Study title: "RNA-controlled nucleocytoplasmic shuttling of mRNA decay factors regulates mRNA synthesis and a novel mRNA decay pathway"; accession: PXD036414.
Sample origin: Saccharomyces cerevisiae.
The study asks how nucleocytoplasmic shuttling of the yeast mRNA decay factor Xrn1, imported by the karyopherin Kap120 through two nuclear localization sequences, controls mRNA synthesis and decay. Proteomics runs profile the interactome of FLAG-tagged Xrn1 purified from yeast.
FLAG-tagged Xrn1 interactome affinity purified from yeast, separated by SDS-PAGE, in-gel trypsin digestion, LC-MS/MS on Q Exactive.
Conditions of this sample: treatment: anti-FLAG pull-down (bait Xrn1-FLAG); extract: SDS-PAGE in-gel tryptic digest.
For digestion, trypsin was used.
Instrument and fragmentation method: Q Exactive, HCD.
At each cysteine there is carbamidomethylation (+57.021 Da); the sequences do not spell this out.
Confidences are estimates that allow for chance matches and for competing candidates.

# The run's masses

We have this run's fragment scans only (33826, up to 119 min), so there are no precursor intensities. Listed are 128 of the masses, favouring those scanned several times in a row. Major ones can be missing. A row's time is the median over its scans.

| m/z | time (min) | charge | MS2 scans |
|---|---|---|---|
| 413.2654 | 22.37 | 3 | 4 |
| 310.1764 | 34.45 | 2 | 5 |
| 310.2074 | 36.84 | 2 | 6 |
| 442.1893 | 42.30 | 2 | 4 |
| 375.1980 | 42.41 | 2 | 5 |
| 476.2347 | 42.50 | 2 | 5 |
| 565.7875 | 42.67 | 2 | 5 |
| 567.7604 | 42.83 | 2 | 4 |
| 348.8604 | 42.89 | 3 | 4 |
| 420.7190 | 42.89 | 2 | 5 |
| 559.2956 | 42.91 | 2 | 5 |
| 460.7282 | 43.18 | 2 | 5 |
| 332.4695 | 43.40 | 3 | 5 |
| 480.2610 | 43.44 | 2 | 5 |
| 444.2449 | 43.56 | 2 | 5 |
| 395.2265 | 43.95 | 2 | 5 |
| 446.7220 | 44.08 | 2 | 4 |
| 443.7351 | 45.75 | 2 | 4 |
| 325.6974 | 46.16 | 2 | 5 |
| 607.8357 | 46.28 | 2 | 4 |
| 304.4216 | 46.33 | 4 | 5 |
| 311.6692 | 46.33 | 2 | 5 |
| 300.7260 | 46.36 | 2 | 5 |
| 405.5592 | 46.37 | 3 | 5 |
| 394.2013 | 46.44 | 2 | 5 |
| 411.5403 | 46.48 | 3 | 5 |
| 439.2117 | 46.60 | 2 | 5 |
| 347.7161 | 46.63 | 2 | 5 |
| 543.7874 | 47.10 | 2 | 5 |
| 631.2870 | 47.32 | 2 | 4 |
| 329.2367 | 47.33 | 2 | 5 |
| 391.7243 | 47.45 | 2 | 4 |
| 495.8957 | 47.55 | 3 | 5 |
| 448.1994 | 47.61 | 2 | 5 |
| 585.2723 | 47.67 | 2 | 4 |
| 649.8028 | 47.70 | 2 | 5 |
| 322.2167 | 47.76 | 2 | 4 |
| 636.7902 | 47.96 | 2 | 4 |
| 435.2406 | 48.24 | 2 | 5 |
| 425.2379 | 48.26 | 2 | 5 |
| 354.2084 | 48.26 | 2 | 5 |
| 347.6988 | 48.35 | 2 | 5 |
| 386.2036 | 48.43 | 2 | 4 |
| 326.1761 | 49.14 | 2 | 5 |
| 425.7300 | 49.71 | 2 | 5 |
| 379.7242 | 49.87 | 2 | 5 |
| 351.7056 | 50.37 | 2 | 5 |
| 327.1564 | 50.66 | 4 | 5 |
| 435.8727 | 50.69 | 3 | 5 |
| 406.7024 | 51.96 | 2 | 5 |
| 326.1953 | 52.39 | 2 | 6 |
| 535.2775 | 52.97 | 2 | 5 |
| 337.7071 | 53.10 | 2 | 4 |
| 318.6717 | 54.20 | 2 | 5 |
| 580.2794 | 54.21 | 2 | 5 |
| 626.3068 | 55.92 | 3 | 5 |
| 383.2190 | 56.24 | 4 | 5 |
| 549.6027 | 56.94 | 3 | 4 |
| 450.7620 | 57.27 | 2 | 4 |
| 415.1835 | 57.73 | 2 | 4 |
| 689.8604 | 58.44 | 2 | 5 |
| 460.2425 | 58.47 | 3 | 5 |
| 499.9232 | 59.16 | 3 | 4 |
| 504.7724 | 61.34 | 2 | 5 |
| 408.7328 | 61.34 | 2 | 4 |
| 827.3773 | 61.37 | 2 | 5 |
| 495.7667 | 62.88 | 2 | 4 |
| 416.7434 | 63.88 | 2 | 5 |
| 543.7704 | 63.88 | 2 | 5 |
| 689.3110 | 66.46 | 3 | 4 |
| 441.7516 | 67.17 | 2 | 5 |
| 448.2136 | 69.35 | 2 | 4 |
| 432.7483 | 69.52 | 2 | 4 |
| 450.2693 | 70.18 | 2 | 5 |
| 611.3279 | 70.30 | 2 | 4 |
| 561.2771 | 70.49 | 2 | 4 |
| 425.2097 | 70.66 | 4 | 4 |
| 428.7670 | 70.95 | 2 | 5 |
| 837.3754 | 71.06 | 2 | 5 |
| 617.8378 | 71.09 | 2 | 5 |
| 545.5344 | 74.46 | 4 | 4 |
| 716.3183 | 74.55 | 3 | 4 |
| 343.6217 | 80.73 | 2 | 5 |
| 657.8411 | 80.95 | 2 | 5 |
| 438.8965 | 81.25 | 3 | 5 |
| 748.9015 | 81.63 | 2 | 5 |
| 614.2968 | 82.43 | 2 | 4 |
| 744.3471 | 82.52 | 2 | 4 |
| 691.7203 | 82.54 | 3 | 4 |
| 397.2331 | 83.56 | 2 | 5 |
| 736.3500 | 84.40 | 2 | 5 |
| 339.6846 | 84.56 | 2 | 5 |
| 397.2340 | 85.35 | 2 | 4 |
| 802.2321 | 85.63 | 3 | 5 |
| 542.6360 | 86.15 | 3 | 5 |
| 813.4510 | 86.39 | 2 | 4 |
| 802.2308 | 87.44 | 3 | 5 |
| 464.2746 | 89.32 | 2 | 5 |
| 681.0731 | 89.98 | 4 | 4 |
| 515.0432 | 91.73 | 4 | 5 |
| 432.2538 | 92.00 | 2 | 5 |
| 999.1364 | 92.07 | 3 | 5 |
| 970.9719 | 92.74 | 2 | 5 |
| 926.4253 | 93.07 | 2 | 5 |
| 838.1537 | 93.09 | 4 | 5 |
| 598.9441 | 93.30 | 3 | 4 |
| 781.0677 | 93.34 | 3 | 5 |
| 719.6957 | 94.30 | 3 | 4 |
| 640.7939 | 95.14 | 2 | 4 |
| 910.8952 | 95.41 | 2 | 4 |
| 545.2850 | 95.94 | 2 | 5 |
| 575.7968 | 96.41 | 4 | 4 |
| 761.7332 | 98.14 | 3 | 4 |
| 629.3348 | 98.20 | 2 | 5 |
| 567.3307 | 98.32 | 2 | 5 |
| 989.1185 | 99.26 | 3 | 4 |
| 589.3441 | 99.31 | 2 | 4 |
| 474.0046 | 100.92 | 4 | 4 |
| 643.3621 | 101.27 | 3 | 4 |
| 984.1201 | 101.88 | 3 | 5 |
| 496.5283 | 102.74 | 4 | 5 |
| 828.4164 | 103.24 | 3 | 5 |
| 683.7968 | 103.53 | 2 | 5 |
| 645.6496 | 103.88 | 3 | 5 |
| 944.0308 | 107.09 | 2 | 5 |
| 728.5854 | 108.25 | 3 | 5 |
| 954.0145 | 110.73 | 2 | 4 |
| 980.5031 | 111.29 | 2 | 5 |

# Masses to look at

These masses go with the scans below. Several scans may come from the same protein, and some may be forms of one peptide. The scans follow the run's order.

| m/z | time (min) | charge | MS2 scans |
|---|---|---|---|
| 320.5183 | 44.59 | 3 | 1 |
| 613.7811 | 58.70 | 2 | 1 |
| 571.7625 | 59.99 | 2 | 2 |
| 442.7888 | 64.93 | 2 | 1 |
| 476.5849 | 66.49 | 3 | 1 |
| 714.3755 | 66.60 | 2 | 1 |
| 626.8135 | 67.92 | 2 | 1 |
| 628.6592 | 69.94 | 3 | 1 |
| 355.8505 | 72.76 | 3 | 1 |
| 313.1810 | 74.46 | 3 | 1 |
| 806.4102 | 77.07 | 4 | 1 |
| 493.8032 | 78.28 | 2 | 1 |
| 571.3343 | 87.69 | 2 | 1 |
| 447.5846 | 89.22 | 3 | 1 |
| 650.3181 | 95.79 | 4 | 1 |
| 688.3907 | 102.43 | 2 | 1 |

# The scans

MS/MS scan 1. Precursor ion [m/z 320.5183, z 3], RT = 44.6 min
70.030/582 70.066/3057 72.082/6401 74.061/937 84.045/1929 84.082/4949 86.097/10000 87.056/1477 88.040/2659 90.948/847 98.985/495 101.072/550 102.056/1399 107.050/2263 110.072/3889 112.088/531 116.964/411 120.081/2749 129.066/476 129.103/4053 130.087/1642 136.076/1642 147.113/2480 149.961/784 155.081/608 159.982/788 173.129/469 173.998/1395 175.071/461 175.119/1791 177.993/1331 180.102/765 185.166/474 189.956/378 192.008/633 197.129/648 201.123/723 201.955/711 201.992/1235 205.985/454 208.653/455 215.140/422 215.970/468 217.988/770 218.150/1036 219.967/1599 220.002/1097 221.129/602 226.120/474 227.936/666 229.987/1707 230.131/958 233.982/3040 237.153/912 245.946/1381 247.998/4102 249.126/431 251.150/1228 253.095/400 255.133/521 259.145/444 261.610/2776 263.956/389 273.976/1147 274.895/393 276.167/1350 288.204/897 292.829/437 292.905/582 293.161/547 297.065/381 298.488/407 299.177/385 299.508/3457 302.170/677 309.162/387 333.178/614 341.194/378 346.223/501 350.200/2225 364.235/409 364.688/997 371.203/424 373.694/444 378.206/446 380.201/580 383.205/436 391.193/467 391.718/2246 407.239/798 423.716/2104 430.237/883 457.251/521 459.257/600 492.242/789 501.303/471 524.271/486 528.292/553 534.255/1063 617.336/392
Ion assignments: 70.07 (immonium P); 74.06 (y_1^2); 84.08 (immonium K-NH3); 86.10 (immonium L/I); 87.06 (immonium N); 110.07 (immonium H); 129.10 (y_1-H2O); 130.09 (y_1-NH3); 147.11 (y_1); 221.13 (y_4-H2O^2); 230.13 (y_4^2); 251.15 (b_2); 341.19 (b_6-H2O^2); 346.22 (b_3-H2O); 350.20 (b_6^2); 364.24 (b_3); 459.26 (y_4); 501.30 (b_4)
Likeliest peptide: HLLHPTNK
Estimated probability: 90%
Source protein: ATPase expression protein 3 (AEP3, Q12089)

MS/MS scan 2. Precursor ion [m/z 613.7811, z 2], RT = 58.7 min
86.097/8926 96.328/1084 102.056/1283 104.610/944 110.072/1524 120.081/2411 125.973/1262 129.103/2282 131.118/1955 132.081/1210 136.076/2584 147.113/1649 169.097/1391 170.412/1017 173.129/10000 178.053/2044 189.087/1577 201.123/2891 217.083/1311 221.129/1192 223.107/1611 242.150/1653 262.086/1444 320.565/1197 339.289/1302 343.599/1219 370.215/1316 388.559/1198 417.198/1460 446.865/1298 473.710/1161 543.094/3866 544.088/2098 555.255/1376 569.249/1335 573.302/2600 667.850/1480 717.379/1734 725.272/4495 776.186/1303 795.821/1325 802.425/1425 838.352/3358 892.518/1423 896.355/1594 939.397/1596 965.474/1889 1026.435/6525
Ion assignments: 86.10 (immonium L/I); 102.06 (immonium E); 173.13 (a_2); 201.12 (b_2); 725.27 (y_5); 838.35 (y_6); 939.40 (y_7); 1026.44 (y_8)
Likeliest peptide: TVSTLCETCR
Estimated probability: 90%
Source protein: Importin beta-like protein KAP122 (KAP122, P32767)

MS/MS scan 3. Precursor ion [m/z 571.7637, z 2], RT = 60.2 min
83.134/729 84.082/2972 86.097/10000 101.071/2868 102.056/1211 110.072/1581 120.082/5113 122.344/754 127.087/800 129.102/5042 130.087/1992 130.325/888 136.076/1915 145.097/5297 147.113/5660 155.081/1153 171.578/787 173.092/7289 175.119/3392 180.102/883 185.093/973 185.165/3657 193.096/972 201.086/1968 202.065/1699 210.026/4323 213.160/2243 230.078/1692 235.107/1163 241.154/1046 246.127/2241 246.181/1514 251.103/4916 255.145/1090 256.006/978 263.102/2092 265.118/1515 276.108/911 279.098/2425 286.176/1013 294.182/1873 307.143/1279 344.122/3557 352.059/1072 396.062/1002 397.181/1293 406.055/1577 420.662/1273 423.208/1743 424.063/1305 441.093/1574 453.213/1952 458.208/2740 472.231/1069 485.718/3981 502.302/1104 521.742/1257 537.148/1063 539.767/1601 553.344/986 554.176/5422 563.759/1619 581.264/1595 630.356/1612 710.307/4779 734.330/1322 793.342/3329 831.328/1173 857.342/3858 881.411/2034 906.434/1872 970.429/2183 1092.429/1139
Ion assignments: 86.10 (immonium L/I); 101.07 (immonium Q); 102.06 (immonium E); 136.08 (immonium Y); 145.10 (a_2); 155.08 (b_2-H2O); 173.09 (b_2); 175.12 (y_1); 286.18 (b_3); 420.66 (y_6-NH3^2); 453.21 (y_3); 485.72 (y_7^2); 581.26 (y_4); 710.31 (y_5); 793.34 (y_6-CH4SO); 857.34 (y_6); 906.43 (y_7-CH4SO); 970.43 (y_7)
Likeliest peptide: TALM(ox)EQYDR
Estimated probability: 99%
Source protein: Cargo-transport protein YPP1 (YPP1, P46951)

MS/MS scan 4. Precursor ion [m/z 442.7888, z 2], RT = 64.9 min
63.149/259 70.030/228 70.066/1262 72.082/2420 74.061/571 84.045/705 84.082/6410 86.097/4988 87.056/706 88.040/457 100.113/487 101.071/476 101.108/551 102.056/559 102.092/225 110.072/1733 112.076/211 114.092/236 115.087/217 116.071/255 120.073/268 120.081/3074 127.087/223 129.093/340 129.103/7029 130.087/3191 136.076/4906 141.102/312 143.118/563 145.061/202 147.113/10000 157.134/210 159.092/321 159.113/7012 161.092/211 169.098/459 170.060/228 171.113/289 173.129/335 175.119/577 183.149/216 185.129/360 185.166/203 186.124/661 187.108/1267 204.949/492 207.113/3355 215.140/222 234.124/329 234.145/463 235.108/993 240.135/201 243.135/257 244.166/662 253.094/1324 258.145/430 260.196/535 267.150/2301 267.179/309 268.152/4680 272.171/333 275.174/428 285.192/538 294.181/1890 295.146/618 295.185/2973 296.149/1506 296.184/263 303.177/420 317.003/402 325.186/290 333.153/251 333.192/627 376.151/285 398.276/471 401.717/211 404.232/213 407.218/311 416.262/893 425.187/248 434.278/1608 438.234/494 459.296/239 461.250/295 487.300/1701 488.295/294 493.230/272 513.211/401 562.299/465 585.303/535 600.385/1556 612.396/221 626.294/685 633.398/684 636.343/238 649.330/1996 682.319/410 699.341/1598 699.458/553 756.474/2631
Ion assignments: 72.08 (immonium V); 84.08 (immonium K-NH3); 86.10 (immonium L/I); 101.11 (a_1); 169.10 (b_2-NH3); 175.12 (y_1); 186.12 (b_2); 267.18 (b_3-H2O); 285.19 (b_3); 303.18 (y_3); 398.28 (b_4); 416.26 (y_4); 434.28 (prec-NH3^2); 487.30 (y_5); 600.39 (y_6); 699.46 (y_7); 756.47 (y_8)
Likeliest peptide: KGVLALGAR
Estimated probability: 99%
Source protein: RNA-binding protein VTS1 (VTS1, Q08831)

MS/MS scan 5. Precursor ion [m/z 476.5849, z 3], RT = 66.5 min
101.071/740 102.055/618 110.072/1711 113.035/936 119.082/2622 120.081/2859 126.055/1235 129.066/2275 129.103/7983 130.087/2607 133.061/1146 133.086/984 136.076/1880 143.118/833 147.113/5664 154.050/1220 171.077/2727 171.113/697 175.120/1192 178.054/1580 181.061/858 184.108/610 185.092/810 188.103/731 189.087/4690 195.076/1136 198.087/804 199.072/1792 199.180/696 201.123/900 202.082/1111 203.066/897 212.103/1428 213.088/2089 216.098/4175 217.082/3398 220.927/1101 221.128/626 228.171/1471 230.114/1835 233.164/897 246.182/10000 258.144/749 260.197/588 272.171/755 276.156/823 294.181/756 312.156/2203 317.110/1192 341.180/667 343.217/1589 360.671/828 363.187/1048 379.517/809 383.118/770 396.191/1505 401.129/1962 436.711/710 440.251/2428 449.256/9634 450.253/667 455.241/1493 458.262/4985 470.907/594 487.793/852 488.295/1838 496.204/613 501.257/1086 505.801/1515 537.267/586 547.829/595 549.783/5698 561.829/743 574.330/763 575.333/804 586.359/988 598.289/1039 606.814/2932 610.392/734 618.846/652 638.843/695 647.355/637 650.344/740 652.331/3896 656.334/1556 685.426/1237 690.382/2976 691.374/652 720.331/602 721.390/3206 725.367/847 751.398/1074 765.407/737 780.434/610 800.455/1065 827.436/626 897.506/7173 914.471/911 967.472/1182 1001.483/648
Ion assignments: 129.10 (y_1-H2O); 130.09 (y_1-NH3); 147.11 (y_1); 188.10 (a_2); 198.09 (b_2-H2O); 199.07 (b_2-NH3); 216.10 (b_2); 228.17 (y_2-H2O); 246.18 (y_2); 312.16 (internal-PDV); 317.11 (internal-NSD); 341.18 (internal-KPD); 343.22 (y_6^2); 401.13 (b_4-NH3); 440.25 (y_4-H2O); 449.26 (y_8^2); 458.26 (y_4); 470.91 (prec-NH3^3); 505.80 (y_9^2); 586.36 (y_5); 652.33 (internal-PDVKPD); 685.43 (y_6); 800.46 (y_7); 897.51 (y_8)
Likeliest peptide: TNSDIPDVKPDVK
Estimated probability: 99%
Source protein: U3 small nucleolar RNA-associated protein 7 (UTP7, P40055)

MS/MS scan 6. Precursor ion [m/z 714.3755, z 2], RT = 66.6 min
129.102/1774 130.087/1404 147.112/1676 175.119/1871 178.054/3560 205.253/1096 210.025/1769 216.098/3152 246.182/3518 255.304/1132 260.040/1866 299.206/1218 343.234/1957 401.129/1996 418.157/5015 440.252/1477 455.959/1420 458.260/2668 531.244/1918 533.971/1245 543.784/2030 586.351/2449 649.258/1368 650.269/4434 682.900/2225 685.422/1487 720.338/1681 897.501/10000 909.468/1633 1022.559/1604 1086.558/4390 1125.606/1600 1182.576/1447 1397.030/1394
The same neutral mass as scan 5, in a different charge state and at about the same time. Recurring here: that scan's b_2, y_1, y_2, y_4, y_5, y_6 and y_8.
Ion assignments: 129.10 (y_1-H2O); 130.09 (y_1-NH3); 147.11 (y_1); 216.10 (b_2); 246.18 (y_2); 401.13 (b_4-NH3); 418.16 (b_4); 440.25 (y_4-H2O); 458.26 (y_4); 531.24 (b_5); 586.35 (y_5); 685.42 (y_6); 897.50 (y_8); 1125.61 (y_10); 1182.58 (b_11)
Likeliest peptide: TNSDIPDVKPDVK
Estimated probability: 99%
Source protein: U3 small nucleolar RNA-associated protein 7 (UTP7, P40055)

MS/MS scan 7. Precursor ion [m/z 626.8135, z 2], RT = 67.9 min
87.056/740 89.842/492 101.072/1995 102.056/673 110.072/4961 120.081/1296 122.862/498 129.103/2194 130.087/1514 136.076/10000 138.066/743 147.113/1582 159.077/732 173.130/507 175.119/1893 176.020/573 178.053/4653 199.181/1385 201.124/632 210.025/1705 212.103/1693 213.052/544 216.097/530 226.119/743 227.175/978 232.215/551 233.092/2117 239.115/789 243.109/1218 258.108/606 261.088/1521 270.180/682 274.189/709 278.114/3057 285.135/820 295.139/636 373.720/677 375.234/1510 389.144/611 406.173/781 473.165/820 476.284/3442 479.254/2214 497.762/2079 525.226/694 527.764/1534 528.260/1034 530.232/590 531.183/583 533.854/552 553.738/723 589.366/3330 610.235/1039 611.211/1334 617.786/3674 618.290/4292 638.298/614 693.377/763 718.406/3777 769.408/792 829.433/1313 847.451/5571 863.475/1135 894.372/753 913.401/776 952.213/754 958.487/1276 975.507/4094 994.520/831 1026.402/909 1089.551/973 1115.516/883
Ion assignments: 87.06 (immonium N); 101.07 (immonium Q); 102.06 (immonium E); 136.08 (immonium Y); 173.13 (internal-TV-CO); 175.12 (y_1); 201.12 (internal-TV); 243.11 (internal-NQ); 258.11 (internal-QE); 261.09 (b_2-NH3); 274.19 (y_2); 278.11 (b_2); 375.23 (y_3); 389.14 (b_3-NH3); 406.17 (b_3); 476.28 (y_4); 479.25 (y_8-H2O^2); 589.37 (y_5); 618.29 (prec-NH3^2); 718.41 (y_6); 829.43 (y_7-H2O); 847.45 (y_7); 958.49 (y_8-NH3); 975.51 (y_8); 1089.55 (y_9)
Likeliest peptide: YNQEELTTVR
Estimated probability: 99%
Source protein: Importin beta-like protein KAP122 (KAP122, P32767)

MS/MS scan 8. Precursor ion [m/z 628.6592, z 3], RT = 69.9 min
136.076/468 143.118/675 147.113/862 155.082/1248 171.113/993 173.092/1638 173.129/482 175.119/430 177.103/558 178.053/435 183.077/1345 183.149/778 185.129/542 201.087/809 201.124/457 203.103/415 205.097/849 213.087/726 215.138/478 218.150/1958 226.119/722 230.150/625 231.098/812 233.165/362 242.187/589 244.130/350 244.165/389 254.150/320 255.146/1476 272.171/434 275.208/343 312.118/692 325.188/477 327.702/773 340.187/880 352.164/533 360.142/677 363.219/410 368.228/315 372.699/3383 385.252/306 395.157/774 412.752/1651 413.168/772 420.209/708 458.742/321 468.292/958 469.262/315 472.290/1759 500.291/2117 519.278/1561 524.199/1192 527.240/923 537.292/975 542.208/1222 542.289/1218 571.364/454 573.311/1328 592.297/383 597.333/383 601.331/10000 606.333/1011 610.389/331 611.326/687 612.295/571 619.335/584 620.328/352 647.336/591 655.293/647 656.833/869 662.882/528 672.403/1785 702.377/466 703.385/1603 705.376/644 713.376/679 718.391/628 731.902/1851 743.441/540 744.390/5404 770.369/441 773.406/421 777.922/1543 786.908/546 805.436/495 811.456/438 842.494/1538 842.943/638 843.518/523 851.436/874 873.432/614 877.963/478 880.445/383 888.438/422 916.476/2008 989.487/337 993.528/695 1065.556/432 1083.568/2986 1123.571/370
Ion assignments: 147.11 (y_1); 173.09 (a_2); 183.08 (b_2-H2O); 201.09 (b_2); 201.12 (y_2-NH3); 218.15 (y_2); 312.12 (b_3-H2O); 325.19 (internal-PQV); 340.19 (internal-PIE); 360.14 (internal-ETE); 372.70 (y_7^2); 413.17 (b_4-H2O); 420.21 (y_4); 519.28 (y_5); 542.21 (b_5-H2O); 542.29 (y_10^2); 597.33 (y_11-H2O^2); 606.33 (y_11^2); 647.34 (y_6); 655.29 (b_6-H2O); 662.88 (y_12^2); 718.39 (y_13-H2O^2); 744.39 (y_7); 777.92 (y_14^2); 873.43 (y_8); 877.96 (y_16^2); 880.45 (b_8-H2O); 993.53 (b_9-H2O); 1065.56 (y_10-H2O); 1083.57 (y_10)
Likeliest peptide: EAETEIKPIEPQVSDAK
Estimated probability: 99%
Source protein: UBP3-associated protein BRE5 (BRE5, P53741)

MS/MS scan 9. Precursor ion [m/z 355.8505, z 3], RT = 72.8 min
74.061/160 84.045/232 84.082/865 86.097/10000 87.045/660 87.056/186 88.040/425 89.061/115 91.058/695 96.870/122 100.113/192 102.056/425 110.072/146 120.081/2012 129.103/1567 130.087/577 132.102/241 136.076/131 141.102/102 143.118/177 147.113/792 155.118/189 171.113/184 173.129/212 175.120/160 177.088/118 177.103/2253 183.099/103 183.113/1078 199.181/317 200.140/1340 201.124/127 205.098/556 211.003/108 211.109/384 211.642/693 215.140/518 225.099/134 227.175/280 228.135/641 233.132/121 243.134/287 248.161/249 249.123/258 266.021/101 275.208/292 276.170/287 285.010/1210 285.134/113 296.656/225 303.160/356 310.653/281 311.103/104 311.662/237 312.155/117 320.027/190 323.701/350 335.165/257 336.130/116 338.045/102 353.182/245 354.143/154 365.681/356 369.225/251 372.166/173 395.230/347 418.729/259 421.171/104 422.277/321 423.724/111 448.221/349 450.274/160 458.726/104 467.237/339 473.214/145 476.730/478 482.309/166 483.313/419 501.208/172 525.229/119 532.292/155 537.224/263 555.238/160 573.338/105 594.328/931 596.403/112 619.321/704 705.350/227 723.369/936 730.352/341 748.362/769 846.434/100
Ion assignments: 74.06 (y_1^2); 84.05 (immonium E-H2O); 84.08 (immonium K-NH3); 86.10 (immonium L/I); 102.06 (immonium E); 110.07 (immonium H); 120.08 (immonium F); 129.10 (y_1-H2O); 130.09 (y_1-NH3); 143.12 (a_2); 147.11 (y_1); 171.11 (b_2); 177.10 (internal-GF-CO); 205.10 (internal-GF); 225.10 (internal-SH); 248.16 (y_2); 249.12 (internal-FT); 285.13 (internal-HF); 336.13 (internal-ESH-H2O); 354.14 (internal-ESH); 365.68 (y_6-H2O^2); 372.17 (internal-SHF); 395.23 (y_3); 421.17 (internal-GFES); 448.22 (y_7^2); 473.21 (internal-SHFT); 476.73 (y_8^2); 501.21 (internal-FESH); 532.29 (y_4); 619.32 (y_5); 730.35 (y_6-H2O); 748.36 (y_6)
Likeliest peptide: LGFESHFTK
Estimated probability: 99%
Source protein: U3 small nucleolar RNA-associated protein 21 (UTP21, Q06078)

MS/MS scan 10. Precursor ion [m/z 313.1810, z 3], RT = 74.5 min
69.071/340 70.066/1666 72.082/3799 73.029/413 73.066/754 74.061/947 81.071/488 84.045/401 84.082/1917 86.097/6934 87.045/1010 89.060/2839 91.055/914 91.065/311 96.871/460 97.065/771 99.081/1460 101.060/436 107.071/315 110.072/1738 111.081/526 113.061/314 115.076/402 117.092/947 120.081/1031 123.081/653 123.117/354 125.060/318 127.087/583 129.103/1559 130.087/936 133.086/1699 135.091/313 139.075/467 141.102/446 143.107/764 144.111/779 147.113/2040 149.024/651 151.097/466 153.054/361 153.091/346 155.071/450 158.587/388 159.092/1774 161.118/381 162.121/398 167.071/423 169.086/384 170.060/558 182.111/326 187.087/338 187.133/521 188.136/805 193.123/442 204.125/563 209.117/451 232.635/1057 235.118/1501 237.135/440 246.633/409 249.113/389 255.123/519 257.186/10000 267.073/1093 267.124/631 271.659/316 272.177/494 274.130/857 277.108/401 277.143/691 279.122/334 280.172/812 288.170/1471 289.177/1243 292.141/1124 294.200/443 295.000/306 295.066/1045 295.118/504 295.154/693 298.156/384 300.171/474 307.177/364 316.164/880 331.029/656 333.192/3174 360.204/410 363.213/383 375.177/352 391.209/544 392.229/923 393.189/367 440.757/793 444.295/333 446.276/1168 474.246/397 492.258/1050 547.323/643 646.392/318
Ion assignments: 70.07 (immonium P); 72.08 (immonium V); 74.06 (y_1^2); 84.08 (immonium K-NH3); 86.10 (immonium L/I); 110.07 (immonium H); 127.09 (a_2); 129.10 (y_1-H2O); 130.09 (y_1-NH3); 147.11 (y_1); 158.59 (y_2-NH3^2); 159.09 (immonium W); 246.63 (b_5^2); 274.13 (b_3-H2O); 292.14 (b_3); 307.18 (prec-H2O^3); 316.16 (y_2-NH3); 333.19 (y_2); 363.21 (a_4); 391.21 (b_4); 392.23 (y_6^2); 440.76 (y_7^2); 446.28 (y_3); 474.25 (b_5-H2O); 492.26 (b_5); 547.32 (y_4); 646.39 (y_5)
Likeliest peptide: GPHVTLWK
Estimated probability: 99%
Source protein: U3 small nucleolar RNA-associated protein 7 (UTP7, P40055)

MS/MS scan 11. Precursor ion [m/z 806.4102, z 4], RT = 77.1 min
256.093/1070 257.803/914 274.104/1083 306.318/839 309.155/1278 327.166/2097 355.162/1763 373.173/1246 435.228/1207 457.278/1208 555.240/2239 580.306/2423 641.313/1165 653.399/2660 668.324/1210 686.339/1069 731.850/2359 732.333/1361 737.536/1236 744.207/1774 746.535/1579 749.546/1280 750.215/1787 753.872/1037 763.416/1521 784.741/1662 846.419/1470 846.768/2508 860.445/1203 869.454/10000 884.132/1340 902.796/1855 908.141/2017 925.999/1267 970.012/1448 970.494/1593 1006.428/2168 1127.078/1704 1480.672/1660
Ion assignments: 256.09 (b_3-H2O); 274.10 (b_3); 355.16 (b_4-H2O); 373.17 (b_4); 457.28 (y_5); 555.24 (b_6-H2O); 653.40 (y_7); 668.32 (b_7-H2O); 686.34 (b_7); 763.42 (y_15^2); 784.74 (y_23^3); 860.45 (y_17-H2O^2); 869.45 (y_17^2); 884.13 (y_26^3); 926.00 (y_18^2); 970.49 (b_10); 1127.08 (y_22^2)
Likeliest peptide: EGSVEAINAVNNSSLPN(deam)GKEVSDEKPVPGGVK
Estimated probability: 85%
Source protein: UBP3-associated protein BRE5 (BRE5, P53741)

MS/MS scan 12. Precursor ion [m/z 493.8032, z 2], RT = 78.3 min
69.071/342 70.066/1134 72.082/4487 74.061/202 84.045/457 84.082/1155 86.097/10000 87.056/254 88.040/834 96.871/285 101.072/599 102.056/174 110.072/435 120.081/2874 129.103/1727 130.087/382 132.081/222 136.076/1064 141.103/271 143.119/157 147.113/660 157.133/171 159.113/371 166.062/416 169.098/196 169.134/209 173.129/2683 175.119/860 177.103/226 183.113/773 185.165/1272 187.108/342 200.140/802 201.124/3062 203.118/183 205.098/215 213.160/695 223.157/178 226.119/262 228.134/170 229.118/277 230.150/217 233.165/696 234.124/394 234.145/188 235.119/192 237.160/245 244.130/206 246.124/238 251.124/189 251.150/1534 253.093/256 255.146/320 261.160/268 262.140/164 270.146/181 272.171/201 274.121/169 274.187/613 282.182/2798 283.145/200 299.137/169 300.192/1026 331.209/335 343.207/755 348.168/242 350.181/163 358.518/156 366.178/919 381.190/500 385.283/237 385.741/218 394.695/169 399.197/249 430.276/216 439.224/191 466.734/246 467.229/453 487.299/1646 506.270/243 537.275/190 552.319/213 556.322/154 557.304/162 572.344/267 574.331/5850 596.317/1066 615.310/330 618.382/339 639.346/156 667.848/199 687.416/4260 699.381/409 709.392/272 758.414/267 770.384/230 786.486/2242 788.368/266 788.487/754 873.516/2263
Ion assignments: 72.08 (immonium V); 86.10 (immonium L/I); 159.11 (internal-SV-CO); 169.10 (internal-SV-H2O); 173.13 (a_2); 175.12 (y_1); 183.11 (b_2-H2O); 185.17 (internal-VI-CO); 187.11 (internal-SV); 201.12 (b_2); 213.16 (internal-VI); 226.12 (internal-SGV-H2O); 244.13 (internal-SGV); 274.19 (y_2); 282.18 (b_3-H2O); 300.19 (b_3); 331.21 (y_3); 430.28 (y_4); 487.30 (y_5); 556.32 (y_6-H2O); 557.30 (y_6-NH3); 574.33 (y_6); 687.42 (y_7); 786.49 (y_8); 873.52 (y_9)
Likeliest peptide: ISVISGVGVR
Estimated probability: 99%
Source protein: Elongator complex protein 3 (ELP3, Q02908)

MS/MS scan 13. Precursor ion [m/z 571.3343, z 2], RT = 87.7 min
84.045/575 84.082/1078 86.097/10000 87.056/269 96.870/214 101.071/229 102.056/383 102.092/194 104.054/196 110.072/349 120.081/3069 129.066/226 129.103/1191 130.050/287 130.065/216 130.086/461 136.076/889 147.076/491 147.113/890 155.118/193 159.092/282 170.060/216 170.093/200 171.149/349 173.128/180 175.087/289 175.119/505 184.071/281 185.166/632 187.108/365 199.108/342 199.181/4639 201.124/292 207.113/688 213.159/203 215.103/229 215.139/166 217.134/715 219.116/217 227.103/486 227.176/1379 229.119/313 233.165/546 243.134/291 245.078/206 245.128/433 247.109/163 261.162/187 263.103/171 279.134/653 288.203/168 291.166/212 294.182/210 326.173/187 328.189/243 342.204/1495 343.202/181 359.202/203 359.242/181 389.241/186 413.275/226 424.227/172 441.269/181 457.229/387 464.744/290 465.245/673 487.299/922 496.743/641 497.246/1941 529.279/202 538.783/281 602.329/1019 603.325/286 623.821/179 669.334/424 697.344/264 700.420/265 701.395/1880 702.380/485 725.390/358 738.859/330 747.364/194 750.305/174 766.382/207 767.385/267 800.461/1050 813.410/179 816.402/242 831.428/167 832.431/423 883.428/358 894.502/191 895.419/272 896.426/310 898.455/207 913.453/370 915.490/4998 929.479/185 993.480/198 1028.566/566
Ion assignments: 84.05 (immonium Q-NH3); 86.10 (immonium L/I); 101.07 (immonium Q); 175.12 (y_1); 187.11 (internal-DV-CO); 199.18 (a_2); 201.12 (internal-ID-CO); 215.10 (internal-DV); 227.18 (b_2); 229.12 (internal-ID); 288.20 (y_2); 328.19 (internal-IDV); 342.20 (b_3); 359.24 (y_3); 413.28 (a_4); 441.27 (b_4); 487.30 (y_4); 602.33 (y_5); 701.40 (y_6); 800.46 (y_7); 898.46 (y_8-NH3); 915.49 (y_8); 1028.57 (y_9)
Likeliest peptide: IIDVVDQALR
Estimated probability: 99%
Source protein: Cargo-transport protein YPP1 (YPP1, P46951)

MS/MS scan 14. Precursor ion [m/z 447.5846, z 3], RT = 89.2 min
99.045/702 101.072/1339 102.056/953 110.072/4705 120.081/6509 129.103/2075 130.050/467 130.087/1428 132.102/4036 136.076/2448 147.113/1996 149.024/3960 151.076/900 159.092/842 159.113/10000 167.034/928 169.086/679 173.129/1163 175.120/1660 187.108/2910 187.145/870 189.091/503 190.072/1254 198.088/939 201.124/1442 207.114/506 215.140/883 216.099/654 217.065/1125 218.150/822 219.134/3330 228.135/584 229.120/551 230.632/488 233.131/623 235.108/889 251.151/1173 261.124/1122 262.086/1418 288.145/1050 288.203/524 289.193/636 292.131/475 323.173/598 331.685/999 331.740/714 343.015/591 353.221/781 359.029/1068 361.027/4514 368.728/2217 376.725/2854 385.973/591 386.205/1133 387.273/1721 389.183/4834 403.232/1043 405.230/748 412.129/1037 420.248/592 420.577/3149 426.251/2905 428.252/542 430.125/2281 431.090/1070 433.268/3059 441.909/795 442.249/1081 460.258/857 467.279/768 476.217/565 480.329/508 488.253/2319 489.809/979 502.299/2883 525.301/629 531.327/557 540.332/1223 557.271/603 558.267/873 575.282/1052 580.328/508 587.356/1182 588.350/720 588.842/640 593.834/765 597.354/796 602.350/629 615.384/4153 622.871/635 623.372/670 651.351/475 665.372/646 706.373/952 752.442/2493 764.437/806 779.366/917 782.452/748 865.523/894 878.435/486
Ion assignments: 110.07 (immonium H); 175.12 (y_1); 198.09 (b_2-CH4SO); 262.09 (b_2); 288.20 (y_2); 376.73 (y_6^2); 387.27 (y_3); 426.25 (prec-CH4SO^3); 433.27 (y_7^2); 441.91 (prec-NH3^3); 476.22 (b_4); 489.81 (y_8^2); 502.30 (y_4); 525.30 (b_5-CH4SO); 531.33 (y_9-H2O^2); 540.33 (y_9^2); 588.35 (y_10-H2O^2); 588.84 (y_10-NH3^2); 597.35 (y_10^2); 615.38 (y_5); 752.44 (y_6); 865.52 (y_7)
Likeliest peptide: M(ox)NTLLHLDVIR
Estimated probability: 99%
Source protein: U3 small nucleolar RNA-associated protein 21 (UTP21, Q06078)

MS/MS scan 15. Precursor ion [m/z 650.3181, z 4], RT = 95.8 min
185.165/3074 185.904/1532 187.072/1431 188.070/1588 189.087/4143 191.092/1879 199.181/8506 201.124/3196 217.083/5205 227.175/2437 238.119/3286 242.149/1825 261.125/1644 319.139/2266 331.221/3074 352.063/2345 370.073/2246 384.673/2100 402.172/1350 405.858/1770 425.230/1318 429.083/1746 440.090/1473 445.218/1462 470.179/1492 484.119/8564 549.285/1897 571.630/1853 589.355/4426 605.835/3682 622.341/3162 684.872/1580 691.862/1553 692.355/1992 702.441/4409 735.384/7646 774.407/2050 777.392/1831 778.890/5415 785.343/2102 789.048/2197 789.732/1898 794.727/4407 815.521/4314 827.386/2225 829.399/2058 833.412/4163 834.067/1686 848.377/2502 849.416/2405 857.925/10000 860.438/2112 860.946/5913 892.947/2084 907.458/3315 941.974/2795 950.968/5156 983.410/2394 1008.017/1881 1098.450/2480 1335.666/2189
Ion assignments: 189.09 (a_2); 217.08 (b_2); 331.22 (y_2); 549.29 (y_8^2); 605.84 (y_9^2); 691.86 (y_11^2); 735.38 (y_12^2); 778.89 (y_13^2); 785.34 (b_8); 794.73 (y_22^3); 849.42 (y_15-NH3^2); 857.93 (y_15^2); 907.46 (y_16^2); 941.97 (y_17-H2O^2); 950.97 (y_17^2)
Likeliest peptide: TDGSSHLSVGTSSGDLIFYDLDRR
Estimated probability: 90%
Source protein: U3 small nucleolar RNA-associated protein 21 (UTP21, Q06078)

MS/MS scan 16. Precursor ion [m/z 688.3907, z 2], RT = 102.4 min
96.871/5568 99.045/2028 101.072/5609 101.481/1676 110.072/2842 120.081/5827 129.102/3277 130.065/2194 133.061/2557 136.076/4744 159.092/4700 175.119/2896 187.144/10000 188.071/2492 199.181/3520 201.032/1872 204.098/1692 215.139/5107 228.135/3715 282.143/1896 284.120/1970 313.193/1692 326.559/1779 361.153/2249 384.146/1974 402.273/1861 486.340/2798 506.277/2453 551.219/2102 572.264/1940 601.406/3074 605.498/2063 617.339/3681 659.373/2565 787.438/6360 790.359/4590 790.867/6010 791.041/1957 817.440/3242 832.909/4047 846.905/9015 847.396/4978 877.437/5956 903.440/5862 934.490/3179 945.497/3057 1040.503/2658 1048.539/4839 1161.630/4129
Ion assignments: 120.08 (immonium F); 175.12 (y_1); 187.14 (a_2); 215.14 (b_2); 228.14 (internal-VAG); 617.34 (y_6); 787.44 (y_8); 1048.54 (y_10); 1161.63 (y_11)
Likeliest peptide: TILNFVAGINASR
Estimated probability: 90%
Source protein: ATP-dependent bile acid permease (YBT1, P32386)
Probably co-isolated: RFEGTIYDYRDYILQSADAAGVVK, charge 4, m/z 688.35; its peaks: 402.27 (y_4); 659.37 (y_7); 817.44 (y_9); 945.50 (y_10)

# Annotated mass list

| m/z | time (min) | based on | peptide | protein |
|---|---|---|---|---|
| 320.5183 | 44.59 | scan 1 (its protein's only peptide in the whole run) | HLLHPTNK | AEP3 (rests on one peptide) |
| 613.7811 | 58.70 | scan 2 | TVSTLCETCR | KAP122 |
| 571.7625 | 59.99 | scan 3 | TALM(ox)EQYDR | YPP1 |
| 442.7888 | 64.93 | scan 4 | KGVLALGAR | VTS1 |
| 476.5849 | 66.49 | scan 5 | TNSDIPDVKPDVK | UTP7 |
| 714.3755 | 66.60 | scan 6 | TNSDIPDVKPDVK | UTP7 |
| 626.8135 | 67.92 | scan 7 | YNQEELTTVR | KAP122 |
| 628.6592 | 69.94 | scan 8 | EAETEIKPIEPQVSDAK | BRE5 |
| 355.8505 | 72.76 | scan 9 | LGFESHFTK | UTP21 |
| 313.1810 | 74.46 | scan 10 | GPHVTLWK | UTP7 |
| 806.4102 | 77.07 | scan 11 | EGSVEAINAVNNSSLPN(deam)GKEVSDEKPVPGGVK | BRE5 |
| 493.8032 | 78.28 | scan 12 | ISVISGVGVR | ELP3 |
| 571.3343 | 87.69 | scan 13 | IIDVVDQALR | YPP1 |
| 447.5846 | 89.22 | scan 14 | M(ox)NTLLHLDVIR | UTP21 |
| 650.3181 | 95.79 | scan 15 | TDGSSHLSVGTSSGDLIFYDLDRR | UTP21 |
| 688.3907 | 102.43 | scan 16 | TILNFVAGINASR | YBT1 |

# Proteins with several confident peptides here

- Scans 2 and 7: 2 peptides of Importin beta-like protein KAP122 (KAP122, P32767). These scans cover residues 664-673 and 975-984 of its 1081 residues.
- Scans 3 and 13: 2 peptides of Cargo-transport protein YPP1 (YPP1, P46951). These scans cover residues 16-25 and 136-144 of its 817 residues.
- Scans 5, 6 and 10: 2 peptides of U3 small nucleolar RNA-associated protein 7 (UTP7, P40055). These scans cover residues 335-342 and 479-491 of its 554 residues.
- Scans 8 and 11: 2 peptides of UBP3-associated protein BRE5 (BRE5, P53741). These scans cover residues 280-328 of its 515 residues.
- Scans 9, 14 and 15: 3 peptides of U3 small nucleolar RNA-associated protein 21 (UTP21, Q06078). These scans cover residues 258-281, 731-741 and 811-819 of its 939 residues.